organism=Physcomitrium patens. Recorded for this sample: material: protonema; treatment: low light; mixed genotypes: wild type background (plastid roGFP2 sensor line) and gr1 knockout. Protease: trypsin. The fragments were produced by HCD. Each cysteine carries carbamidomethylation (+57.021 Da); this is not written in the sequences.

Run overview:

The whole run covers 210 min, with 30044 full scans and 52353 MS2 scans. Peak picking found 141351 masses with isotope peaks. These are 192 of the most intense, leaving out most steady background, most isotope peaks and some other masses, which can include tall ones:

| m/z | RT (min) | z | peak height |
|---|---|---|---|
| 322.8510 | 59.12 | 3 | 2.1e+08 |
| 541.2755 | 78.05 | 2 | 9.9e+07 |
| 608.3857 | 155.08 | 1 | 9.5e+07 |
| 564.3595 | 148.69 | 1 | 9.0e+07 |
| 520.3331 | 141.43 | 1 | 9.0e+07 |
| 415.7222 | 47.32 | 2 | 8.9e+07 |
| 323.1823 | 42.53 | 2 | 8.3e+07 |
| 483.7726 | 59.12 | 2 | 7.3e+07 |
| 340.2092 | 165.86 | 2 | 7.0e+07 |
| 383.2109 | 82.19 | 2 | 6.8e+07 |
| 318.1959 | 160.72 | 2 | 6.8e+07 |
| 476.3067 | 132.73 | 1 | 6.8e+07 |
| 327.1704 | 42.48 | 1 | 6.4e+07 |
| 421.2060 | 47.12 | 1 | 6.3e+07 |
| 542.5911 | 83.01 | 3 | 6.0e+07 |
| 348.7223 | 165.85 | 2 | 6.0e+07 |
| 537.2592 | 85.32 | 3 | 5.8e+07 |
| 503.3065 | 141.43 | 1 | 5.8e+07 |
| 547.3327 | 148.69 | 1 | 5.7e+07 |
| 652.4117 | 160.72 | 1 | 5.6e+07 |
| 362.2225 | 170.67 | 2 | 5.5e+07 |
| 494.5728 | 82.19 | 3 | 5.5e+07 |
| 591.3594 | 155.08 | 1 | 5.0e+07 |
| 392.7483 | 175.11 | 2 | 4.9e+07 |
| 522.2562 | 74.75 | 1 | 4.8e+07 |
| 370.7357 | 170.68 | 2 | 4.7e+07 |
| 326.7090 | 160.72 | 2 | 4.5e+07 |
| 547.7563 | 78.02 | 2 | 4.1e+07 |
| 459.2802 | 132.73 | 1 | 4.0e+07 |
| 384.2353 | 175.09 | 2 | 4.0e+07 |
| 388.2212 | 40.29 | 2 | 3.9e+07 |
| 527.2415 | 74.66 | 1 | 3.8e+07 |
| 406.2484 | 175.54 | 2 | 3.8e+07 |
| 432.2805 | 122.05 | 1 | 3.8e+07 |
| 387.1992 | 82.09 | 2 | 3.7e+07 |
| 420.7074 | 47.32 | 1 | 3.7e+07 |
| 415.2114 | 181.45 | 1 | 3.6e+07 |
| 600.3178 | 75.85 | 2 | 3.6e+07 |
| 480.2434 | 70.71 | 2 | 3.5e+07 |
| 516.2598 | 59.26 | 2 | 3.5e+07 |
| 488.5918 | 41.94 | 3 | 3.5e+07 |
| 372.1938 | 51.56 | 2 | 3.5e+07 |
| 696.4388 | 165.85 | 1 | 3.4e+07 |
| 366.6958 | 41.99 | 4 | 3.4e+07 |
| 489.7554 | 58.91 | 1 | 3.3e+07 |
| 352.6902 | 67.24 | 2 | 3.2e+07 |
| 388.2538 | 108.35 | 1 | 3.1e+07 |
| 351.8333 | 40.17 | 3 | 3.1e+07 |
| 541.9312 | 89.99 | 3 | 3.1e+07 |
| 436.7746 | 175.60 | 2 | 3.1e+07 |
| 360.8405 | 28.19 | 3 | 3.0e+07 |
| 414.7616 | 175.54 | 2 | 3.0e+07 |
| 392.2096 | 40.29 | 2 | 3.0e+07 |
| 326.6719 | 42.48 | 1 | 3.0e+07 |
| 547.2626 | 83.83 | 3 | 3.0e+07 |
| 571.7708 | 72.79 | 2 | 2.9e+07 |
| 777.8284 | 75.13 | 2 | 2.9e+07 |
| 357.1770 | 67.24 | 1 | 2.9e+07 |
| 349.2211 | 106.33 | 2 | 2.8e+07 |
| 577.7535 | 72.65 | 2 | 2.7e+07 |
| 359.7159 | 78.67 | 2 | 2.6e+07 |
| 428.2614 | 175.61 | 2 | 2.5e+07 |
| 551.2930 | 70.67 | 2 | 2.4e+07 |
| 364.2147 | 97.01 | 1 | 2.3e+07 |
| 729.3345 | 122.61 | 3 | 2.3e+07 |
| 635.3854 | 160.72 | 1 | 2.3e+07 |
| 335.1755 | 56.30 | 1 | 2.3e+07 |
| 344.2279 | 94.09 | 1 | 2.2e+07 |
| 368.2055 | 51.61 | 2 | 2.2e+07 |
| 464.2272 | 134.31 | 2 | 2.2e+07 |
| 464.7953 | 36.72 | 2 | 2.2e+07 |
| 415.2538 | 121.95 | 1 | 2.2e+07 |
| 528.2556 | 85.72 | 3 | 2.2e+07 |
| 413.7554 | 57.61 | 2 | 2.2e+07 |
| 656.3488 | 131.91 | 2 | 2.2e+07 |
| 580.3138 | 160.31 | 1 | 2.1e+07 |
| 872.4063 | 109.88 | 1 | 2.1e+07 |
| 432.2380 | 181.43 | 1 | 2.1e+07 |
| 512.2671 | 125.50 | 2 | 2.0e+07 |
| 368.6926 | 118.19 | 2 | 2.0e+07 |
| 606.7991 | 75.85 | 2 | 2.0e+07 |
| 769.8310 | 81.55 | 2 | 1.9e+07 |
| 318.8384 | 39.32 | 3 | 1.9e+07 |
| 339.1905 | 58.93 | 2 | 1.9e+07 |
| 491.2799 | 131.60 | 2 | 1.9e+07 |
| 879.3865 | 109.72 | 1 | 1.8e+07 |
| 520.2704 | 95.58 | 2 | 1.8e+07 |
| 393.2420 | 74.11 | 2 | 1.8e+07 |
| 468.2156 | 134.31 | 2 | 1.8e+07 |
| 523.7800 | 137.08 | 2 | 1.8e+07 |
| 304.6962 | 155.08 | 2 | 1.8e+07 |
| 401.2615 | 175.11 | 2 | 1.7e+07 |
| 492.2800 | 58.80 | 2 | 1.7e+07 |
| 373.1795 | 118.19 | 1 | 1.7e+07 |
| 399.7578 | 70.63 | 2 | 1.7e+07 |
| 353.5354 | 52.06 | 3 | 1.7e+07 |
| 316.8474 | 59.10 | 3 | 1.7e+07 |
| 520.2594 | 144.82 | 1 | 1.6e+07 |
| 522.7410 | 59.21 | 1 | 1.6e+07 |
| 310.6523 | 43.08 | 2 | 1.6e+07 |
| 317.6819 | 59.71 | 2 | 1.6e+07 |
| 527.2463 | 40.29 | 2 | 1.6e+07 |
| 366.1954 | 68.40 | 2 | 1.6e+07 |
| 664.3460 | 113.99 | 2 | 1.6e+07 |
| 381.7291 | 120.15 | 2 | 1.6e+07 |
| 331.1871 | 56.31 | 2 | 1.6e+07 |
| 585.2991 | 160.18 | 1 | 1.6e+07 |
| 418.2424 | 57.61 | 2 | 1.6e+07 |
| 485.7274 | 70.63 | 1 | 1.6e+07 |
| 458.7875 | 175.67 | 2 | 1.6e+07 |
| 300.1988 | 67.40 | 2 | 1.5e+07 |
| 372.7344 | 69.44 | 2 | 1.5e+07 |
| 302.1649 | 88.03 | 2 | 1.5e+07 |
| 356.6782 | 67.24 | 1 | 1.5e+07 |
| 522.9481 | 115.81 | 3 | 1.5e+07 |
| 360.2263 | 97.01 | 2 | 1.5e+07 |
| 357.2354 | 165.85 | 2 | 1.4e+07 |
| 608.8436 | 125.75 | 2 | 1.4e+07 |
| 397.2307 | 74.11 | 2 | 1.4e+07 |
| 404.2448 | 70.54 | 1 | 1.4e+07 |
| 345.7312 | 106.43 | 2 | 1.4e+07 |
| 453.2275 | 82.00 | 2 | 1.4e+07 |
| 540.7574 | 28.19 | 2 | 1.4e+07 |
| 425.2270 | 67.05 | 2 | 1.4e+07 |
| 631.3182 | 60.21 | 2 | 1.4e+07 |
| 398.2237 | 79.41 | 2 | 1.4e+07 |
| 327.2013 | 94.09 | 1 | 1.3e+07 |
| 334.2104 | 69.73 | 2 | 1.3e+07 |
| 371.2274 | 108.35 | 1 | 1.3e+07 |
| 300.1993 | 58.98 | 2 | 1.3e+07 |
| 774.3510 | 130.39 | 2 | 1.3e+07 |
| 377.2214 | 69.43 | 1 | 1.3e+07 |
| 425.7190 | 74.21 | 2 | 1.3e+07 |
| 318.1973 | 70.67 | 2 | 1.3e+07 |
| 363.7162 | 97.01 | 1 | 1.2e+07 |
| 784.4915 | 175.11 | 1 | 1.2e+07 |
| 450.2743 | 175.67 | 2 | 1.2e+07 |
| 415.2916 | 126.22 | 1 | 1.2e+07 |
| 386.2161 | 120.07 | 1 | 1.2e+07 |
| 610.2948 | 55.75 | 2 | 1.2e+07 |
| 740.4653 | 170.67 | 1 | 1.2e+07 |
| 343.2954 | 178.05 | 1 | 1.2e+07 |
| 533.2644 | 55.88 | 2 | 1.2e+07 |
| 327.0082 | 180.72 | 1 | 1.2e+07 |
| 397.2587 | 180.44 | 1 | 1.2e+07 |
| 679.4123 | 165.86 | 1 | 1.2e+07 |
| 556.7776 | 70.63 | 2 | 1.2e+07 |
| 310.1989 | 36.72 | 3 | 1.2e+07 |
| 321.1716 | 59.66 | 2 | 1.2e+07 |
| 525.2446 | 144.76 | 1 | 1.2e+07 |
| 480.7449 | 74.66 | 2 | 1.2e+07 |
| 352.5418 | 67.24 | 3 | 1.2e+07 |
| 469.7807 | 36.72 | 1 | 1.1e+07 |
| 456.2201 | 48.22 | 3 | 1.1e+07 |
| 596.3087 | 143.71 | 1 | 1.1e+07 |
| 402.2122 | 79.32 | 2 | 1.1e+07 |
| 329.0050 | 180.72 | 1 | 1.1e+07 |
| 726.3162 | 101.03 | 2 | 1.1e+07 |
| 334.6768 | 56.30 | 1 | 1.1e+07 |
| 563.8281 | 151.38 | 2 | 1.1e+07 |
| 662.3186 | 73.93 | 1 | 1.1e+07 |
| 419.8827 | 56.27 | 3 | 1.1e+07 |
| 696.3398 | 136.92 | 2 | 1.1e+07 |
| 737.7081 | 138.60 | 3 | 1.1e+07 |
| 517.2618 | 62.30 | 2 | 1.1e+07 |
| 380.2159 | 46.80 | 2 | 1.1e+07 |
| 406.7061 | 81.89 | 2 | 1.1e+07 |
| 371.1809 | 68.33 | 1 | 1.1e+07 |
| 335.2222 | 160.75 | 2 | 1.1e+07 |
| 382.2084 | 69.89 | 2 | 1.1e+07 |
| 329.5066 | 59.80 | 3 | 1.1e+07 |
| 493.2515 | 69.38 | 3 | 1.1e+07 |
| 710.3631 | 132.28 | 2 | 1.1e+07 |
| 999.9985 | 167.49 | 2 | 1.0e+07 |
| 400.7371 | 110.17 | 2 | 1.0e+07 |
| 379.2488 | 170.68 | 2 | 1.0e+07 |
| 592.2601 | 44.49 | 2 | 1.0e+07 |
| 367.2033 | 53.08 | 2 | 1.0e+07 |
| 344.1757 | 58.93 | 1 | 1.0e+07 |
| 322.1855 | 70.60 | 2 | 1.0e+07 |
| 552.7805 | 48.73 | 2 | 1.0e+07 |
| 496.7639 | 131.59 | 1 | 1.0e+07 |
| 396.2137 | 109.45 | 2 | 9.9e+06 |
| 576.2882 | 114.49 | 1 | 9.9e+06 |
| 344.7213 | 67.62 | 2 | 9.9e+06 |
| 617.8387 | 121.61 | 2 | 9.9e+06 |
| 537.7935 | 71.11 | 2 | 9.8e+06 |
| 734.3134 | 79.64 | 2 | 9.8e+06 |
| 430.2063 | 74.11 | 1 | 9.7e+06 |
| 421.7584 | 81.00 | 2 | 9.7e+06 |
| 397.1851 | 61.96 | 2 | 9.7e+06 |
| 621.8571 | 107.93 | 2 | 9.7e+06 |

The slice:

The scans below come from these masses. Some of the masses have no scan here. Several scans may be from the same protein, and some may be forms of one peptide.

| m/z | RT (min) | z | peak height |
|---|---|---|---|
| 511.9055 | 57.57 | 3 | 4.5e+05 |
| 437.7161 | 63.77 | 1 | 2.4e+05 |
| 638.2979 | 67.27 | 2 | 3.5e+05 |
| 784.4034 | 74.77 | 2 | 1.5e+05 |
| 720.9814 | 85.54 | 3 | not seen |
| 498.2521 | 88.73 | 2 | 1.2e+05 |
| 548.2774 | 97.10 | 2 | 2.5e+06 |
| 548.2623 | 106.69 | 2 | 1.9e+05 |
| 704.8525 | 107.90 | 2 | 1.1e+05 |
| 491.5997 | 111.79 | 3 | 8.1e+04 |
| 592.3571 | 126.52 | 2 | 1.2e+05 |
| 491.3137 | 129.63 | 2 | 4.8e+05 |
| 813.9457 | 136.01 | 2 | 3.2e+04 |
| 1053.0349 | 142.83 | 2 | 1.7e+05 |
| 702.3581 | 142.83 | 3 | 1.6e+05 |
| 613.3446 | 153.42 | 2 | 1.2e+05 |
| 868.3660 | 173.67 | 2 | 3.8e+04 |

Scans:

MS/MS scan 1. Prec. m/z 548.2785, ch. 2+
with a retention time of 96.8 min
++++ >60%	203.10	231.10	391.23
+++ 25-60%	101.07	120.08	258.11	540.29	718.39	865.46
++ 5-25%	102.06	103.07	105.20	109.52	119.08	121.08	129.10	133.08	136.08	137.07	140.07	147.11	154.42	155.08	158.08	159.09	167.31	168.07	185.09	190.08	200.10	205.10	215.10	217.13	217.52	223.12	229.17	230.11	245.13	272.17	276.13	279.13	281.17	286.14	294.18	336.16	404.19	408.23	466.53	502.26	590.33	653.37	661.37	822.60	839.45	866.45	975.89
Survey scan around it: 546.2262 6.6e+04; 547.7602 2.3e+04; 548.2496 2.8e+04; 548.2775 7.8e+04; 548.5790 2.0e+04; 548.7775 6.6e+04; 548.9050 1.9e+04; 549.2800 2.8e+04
Annotated peaks:
* 147.11 = y1
* 294.18 = y2
* 391.23 = y3
* 590.33 = y5
* 661.37 = y6
* 718.39 = y7
* 865.46 = y8
* 231.10 = b2
* 129.10 = y1-H2O
* 502.26 = y4-NH3
* 203.10 = a2
* 200.10 = int(AQ)
* 205.10 = int(FG)
* 217.13 = int(PF-CO)
* 245.13 = int(PF)
* 276.13 = int(FGA)
* 101.07 = imm Q
* 102.06 = imm E
* 120.08 = imm F
Candidate peptides: {"TEFGAAQPFK": "99%"}
Protein: Adenosylhomocysteinase (LOC112295965, A9RPK9)

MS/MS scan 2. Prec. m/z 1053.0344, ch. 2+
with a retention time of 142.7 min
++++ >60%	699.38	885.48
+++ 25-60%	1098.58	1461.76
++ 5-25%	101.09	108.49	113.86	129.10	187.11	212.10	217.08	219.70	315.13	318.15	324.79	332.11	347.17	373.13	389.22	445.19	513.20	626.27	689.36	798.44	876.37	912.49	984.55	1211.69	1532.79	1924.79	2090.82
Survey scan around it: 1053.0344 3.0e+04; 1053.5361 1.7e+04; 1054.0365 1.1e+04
Annotated peaks:
* 187.11 = y2
* 689.36 = y7
* 885.48 = y9
* 984.55 = y10
* 1098.58 = y11
* 1211.69 = y12
* 1461.76 = y14
* 1532.79 = y15
* 445.19 = b4
* 626.27 = b6-H2O
* 876.37 = b8-H2O
* 212.10 = int(GGP)
* 217.08 = int(SE)
* 315.13 = int(DQA)
* 318.15 = int(GPY)
* 332.11 = int(SED)
* 389.22 = int(PYK)
Candidate peptides: {"LSEDQASYINVPVGGPYKPA": "90%"}
Protein: Adenosylhomocysteinase (LOC112295965, A9RPK9)

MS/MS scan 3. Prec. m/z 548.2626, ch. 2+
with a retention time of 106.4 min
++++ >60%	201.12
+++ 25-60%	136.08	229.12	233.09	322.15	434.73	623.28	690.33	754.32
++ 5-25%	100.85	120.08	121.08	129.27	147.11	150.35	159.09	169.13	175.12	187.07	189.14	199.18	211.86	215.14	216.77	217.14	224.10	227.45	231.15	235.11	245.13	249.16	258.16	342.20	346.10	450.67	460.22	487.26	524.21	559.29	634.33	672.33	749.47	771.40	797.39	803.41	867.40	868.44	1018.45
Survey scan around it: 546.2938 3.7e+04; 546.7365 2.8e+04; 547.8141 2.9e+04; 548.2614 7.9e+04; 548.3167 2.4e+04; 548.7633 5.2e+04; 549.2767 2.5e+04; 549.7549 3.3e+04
Annotated peaks:
* 175.12 = y1
* 322.15 = y2
* 524.21 = y4
* 623.28 = y5
* 754.32 = y6
* 867.40 = y7
* 229.12 = b2
* 342.20 = b3
* 258.16 = y2-CH4SO
* 460.22 = y4-CH4SO
* 803.41 = y7-CH4SO
* 201.12 = a2
Candidate peptides: {"DIIMVSDM(+15.99)R": "99%"}
Protein: Adenosylhomocysteinase (LOC112295965, A9RPK9)

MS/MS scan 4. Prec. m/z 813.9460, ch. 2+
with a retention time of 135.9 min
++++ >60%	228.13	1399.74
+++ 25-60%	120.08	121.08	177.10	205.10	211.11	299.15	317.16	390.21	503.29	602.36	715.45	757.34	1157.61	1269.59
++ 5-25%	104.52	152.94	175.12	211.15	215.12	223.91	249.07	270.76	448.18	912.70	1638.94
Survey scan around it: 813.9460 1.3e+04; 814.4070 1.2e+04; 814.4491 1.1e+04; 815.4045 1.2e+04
Annotated peaks:
* 175.12 = y1
* 390.21 = y4
* 503.29 = y5
* 602.36 = y6
* 715.45 = y7
* 1399.74 = y13
* 228.13 = b2
* 211.11 = b2-NH3
Candidate peptides: {"VQLENDNVLVIGGTR": "99%"}
Protein: SHSP domain-containing protein (LOC112274557, A9RTI7)

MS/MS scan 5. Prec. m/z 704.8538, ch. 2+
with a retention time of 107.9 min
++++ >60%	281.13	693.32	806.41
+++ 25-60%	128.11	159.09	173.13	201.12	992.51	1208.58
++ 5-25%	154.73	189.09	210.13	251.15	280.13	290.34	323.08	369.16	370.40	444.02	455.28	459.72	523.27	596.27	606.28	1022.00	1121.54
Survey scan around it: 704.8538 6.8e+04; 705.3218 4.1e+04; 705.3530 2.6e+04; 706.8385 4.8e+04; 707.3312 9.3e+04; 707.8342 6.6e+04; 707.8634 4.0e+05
Annotated peaks:
* 606.28 = y5
* 693.32 = y6
* 806.41 = y7
* 992.51 = y9
* 1121.54 = y10
* 1208.58 = y11
* 201.12 = b2
* 596.27 = y11-NH3^2+
* 173.13 = a2
* 189.09 = int(TS)
* 159.09 = imm W
Candidate peptides: {"VTSESVISSGWEK": "99%"}
Protein: HMA domain-containing protein (LOC112275106, A0A2K1IN20)

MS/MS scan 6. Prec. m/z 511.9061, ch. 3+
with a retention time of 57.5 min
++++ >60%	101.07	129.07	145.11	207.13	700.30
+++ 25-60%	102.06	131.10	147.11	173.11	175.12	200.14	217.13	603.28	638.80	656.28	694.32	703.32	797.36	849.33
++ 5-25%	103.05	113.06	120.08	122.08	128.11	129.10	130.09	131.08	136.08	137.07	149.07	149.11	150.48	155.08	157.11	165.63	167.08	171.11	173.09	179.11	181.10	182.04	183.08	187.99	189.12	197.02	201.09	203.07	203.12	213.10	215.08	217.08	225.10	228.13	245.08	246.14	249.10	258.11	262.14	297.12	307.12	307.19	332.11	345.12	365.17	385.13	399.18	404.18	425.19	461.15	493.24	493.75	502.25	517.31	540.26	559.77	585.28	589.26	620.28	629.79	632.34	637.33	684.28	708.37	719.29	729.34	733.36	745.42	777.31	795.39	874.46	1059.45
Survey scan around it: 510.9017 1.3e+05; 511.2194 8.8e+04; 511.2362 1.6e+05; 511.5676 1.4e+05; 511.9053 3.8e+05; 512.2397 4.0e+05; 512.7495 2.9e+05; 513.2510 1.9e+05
Annotated peaks:
* 147.11 = y1
* 262.14 = y2
* 517.31 = y4
* 632.34 = y5
* 745.42 = y6
* 874.46 = y7
* 502.25 = y8^2+
* 559.77 = y9^2+
* 603.28 = y10^2+
* 638.80 = y11^2+
* 703.32 = y12^2+
* 129.07 = b2
* 258.11 = b3
* 129.10 = y1-H2O
* 130.09 = y1-NH3
* 493.24 = y8-H2O^2+
* 629.79 = y11-H2O^2+
* 694.32 = y12-H2O^2+
* 101.07 = a2
* 332.11 = int(SDE)
* 461.15 = int(SDEE)
* 102.06 = imm E
Candidate peptides: {"GAEASDEEIDRVDK": "99%"}
Protein: Plastid lipid-associated protein/fibrillin conserved domain-containing protein (LOC112276023, A0A2K1IJI4)

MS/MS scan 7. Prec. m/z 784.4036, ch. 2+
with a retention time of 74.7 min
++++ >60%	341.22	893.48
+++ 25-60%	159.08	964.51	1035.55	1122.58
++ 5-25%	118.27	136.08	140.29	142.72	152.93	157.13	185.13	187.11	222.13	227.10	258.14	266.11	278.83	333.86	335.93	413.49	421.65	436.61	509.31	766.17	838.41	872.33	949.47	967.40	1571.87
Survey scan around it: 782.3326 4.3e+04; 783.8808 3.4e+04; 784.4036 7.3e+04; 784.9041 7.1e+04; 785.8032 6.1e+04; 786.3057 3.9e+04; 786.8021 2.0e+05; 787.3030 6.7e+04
Annotated peaks:
* 341.22 = y3
* 509.31 = y5
* 893.48 = y9
* 964.51 = y10
* 1035.55 = y11
* 1122.58 = y12
* 159.08 = b2
* 258.14 = b3
* 187.11 = int(VS)
* 227.10 = int(PE)
Candidate peptides: {"SAVSTSAAPESAPAPPK": "99%"}
Protein: Flavodoxin-like domain-containing protein (LOC112291487, A9RYP3)

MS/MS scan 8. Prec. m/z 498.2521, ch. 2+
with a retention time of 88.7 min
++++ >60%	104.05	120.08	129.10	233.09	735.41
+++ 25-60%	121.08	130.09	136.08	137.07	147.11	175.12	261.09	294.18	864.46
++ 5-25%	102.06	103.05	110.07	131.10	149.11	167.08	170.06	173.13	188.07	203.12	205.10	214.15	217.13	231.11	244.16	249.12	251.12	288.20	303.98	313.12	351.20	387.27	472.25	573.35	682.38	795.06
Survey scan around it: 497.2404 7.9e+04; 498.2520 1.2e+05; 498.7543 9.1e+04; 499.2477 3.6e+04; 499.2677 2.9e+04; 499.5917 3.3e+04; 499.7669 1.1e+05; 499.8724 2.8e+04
Annotated peaks:
* 175.12 = y1
* 288.20 = y2
* 387.27 = y3
* 735.41 = y6
* 864.46 = y7
* 261.09 = b2
* 233.09 = a2
* 102.06 = imm E
* 104.05 = imm M
* 136.08 = imm Y
Candidate peptides: {"MEGYQVLR": "98%"}
Protein: Adenosylhomocysteinase (LOC112295965, A9RPK9)

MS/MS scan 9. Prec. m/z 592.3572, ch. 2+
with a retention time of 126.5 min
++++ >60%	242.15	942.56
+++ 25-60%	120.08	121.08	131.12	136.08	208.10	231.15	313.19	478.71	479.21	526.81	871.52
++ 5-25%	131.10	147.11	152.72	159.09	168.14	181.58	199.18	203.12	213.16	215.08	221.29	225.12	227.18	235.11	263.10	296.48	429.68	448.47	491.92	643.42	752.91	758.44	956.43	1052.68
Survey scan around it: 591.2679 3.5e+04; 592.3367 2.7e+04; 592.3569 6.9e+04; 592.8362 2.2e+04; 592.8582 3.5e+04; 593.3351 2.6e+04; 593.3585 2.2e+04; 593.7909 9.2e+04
Annotated peaks:
* 147.11 = y1
* 643.42 = y6
* 758.44 = y7
* 871.52 = y8
* 942.56 = y9
* 242.15 = b2
* 313.19 = b3
* 526.81 = y10-H2O^2+
* 225.12 = b2-NH3
Candidate peptides: {"IQALDNGLVIK": "99%"}
Protein: Protein TIC 214 (TIC214, Q6YXP5)

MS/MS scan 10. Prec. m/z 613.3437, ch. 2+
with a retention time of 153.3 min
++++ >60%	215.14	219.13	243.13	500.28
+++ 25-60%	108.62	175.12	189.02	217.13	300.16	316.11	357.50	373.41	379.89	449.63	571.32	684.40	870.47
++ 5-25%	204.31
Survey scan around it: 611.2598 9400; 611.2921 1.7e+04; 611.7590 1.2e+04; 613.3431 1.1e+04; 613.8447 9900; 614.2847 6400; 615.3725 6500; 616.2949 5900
Annotated peaks:
* 175.12 = y1
* 500.28 = y4
* 571.32 = y5
* 870.47 = y8
* 243.13 = b2
* 215.14 = a2
* 300.16 = int(LDA)
Candidate peptides: {"ELLDAIAPLDR": "99%"}
Protein: Plastid lipid-associated protein/fibrillin conserved domain-containing protein (LOC112276023, A0A2K1IJI4)

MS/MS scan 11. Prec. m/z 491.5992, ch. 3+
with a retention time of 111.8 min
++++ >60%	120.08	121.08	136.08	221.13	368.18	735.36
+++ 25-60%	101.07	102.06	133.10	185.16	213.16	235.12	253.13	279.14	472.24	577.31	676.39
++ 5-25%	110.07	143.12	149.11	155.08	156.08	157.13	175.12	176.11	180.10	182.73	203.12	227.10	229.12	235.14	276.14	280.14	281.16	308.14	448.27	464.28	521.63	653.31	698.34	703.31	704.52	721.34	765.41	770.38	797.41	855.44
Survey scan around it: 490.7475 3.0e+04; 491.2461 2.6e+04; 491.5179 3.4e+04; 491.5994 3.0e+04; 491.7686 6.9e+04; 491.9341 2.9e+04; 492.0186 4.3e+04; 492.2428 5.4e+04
Annotated peaks:
* 448.27 = y4
* 577.31 = y5
* 676.39 = y6
* 472.24 = b4
* 698.34 = b6
* 797.41 = b7
* 102.06 = imm E
Candidate peptides: {"KEDVPEVVETLSK": "60%"}
Protein: Stress-response A/B barrel domain-containing protein (PHYPA_003117, A0A2K1L2S3), if the peptide is right

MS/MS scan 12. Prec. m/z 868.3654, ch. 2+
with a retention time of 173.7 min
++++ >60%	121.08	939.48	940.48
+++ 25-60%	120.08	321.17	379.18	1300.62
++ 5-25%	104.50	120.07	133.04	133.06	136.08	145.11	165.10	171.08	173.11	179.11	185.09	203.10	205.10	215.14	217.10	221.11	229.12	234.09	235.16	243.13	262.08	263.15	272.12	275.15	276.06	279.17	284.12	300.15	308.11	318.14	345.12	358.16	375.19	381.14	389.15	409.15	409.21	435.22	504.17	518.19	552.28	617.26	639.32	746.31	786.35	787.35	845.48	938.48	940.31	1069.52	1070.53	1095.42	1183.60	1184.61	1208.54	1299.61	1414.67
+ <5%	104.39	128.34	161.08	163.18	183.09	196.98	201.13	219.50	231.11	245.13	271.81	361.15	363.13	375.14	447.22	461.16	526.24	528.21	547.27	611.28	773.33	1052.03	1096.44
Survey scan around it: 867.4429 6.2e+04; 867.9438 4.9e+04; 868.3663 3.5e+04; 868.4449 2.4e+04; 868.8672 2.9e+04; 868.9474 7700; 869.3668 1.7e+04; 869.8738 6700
Annotated peaks:
* 120.07 = y1
* 221.11 = y2
* 381.14 = y3
* 528.21 = y4
* 243.13 = b2
* 358.16 = b3
* 518.19 = b4
* 617.26 = b5
* 746.31 = b6
* 1095.42 = b9
* 203.10 = y2-H2O
* 363.13 = y3-H2O
* 215.14 = a2
* 120.08 = imm F
* 133.04 = imm C(cam)
* 136.08 = imm Y
Candidate peptides: {"LEDCVEYADIFCTT": "99%"}
Protein: Adenosylhomocysteinase (LOC112295965, A9RPK9)

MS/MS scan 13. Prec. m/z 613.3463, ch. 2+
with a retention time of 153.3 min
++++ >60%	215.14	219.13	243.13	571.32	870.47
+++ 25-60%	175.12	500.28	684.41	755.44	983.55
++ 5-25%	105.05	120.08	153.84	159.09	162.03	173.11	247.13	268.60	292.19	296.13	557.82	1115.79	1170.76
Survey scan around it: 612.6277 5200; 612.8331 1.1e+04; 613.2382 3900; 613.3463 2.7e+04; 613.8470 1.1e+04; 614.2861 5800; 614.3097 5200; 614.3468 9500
The same precursor as scan 10 and at about the same time. Shared peaks include that scan's b2, y1, y4, y5 and y8.
Annotated peaks:
* 175.12 = y1
* 500.28 = y4
* 571.32 = y5
* 684.41 = y6
* 755.44 = y7
* 870.47 = y8
* 983.55 = y9
* 243.13 = b2
* 215.14 = a2
Candidate peptides: {"ELLDAIAPLDR": "99%"}
Protein: Plastid lipid-associated protein/fibrillin conserved domain-containing protein (LOC112276023, A0A2K1IJI4)

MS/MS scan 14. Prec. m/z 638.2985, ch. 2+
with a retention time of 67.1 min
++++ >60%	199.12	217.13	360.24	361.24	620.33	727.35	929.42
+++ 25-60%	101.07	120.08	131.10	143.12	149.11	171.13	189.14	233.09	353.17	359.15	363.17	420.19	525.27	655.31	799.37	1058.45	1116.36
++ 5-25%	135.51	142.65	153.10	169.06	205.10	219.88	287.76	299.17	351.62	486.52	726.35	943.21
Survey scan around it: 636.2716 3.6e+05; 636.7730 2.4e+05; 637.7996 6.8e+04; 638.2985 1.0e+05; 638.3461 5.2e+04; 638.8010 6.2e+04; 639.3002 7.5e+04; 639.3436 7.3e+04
Annotated peaks: nothing assigned
Candidate peptides: no confident match

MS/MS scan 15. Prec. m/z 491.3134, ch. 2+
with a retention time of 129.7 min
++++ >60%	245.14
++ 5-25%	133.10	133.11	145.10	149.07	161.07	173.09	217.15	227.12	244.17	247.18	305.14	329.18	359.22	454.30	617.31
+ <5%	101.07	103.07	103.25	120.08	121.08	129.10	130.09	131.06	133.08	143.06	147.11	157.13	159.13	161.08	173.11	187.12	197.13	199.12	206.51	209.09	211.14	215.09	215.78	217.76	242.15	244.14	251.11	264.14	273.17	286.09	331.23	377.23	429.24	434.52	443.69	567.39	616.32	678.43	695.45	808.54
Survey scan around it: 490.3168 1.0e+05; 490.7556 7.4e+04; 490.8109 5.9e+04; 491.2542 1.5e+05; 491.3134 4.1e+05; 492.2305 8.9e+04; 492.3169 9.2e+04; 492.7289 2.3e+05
Annotated peaks:
* 147.11 = y1
* 244.17 = y2
* 454.30 = y4
* 567.39 = y5
* 695.45 = y6
* 173.09 = b2
* 129.10 = y1-H2O
* 130.09 = y1-NH3
* 145.10 = a2
* 101.07 = imm Q
Candidate peptides: {"TAIQIPIPK via the M+1 peak": "90%"}
Protein: Stress-response A/B barrel domain-containing protein (PHYPA_003117, A0A2K1L2S3)

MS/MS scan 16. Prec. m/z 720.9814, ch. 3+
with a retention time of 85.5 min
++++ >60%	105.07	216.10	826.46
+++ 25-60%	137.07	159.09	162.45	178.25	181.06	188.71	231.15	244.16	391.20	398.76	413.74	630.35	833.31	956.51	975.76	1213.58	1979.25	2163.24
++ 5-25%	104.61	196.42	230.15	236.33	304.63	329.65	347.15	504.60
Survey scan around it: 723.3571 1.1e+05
Annotated peaks:
* 244.16 = y2
* 630.35 = y5
* 826.46 = y7
* 413.74 = y7^2+
* 1213.58 = y10
* 216.10 = b2
* 159.09 = imm W
Candidate peptides: {"SQWDDEDAEEEPVEEKPK via the M+1 peak": "90%"}
Protein: Eukaryotic translation initiation factor 3 subunit J (LOC112281796, A9TBZ8)

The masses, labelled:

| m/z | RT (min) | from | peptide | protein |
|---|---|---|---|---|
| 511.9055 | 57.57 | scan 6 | GAEASDEEIDRVDK | Plastid lipid-associated protein/fibrillin conserved domain-containing protein (A0A2K1IJI4) |
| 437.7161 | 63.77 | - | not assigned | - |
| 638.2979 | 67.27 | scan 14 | not assigned | - |
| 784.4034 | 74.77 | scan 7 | SAVSTSAAPESAPAPPK | Flavodoxin-like domain-containing protein (A9RYP3) |
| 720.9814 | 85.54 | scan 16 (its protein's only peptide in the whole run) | SQWDDEDAEEEPVEEKPK via the M+1 peak | Eukaryotic translation initiation factor 3 subunit J (A9TBZ8) (rests on one peptide) |
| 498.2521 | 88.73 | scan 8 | MEGYQVLR | Adenosylhomocysteinase (A9RPK9) |
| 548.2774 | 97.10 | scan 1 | TEFGAAQPFK | Adenosylhomocysteinase (A9RPK9) |
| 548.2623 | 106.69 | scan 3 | DIIMVSDM(+15.99)R | Adenosylhomocysteinase (A9RPK9) |
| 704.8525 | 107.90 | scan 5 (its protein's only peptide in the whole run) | VTSESVISSGWEK | HMA domain-containing protein (A0A2K1IN20) (rests on one peptide) |
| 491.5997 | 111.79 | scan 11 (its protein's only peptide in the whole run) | KEDVPEVVETLSK (uncertain) | Stress-response A/B barrel domain-containing protein (A0A2K1L2S3), if the peptide is right (rests on one peptide) |
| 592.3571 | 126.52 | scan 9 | IQALDNGLVIK | TIC214 |
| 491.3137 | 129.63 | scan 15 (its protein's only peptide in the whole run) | TAIQIPIPK via the M+1 peak | Stress-response A/B barrel domain-containing protein (A0A2K1L2S3) (rests on one peptide) |
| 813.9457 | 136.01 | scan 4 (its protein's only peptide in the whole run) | VQLENDNVLVIGGTR | SHSP domain-containing protein (A9RTI7) (rests on one peptide) |
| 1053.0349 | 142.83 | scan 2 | LSEDQASYINVPVGGPYKPA | Adenosylhomocysteinase (A9RPK9) |
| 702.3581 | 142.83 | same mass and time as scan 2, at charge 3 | LSEDQASYINVPVGGPYKPA | Adenosylhomocysteinase (A9RPK9) |
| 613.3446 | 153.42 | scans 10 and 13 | ELLDAIAPLDR | Plastid lipid-associated protein/fibrillin conserved domain-containing protein (A0A2K1IJI4) |
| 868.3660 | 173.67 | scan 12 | LEDCVEYADIFCTT | Adenosylhomocysteinase (A9RPK9) |

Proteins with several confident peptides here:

- Scans 1, 2, 3, 8 and 12: 5 peptides of Adenosylhomocysteinase (LOC112295965, A9RPK9). These scans cover residues 44-53, 303-324, 329-337 and 462-481 of its 485 residues.
- Scans 6, 10 and 13: 2 peptides of Plastid lipid-associated protein/fibrillin conserved domain-containing protein (LOC112276023, A0A2K1IJI4). These scans cover residues 91-115 of its 257 residues.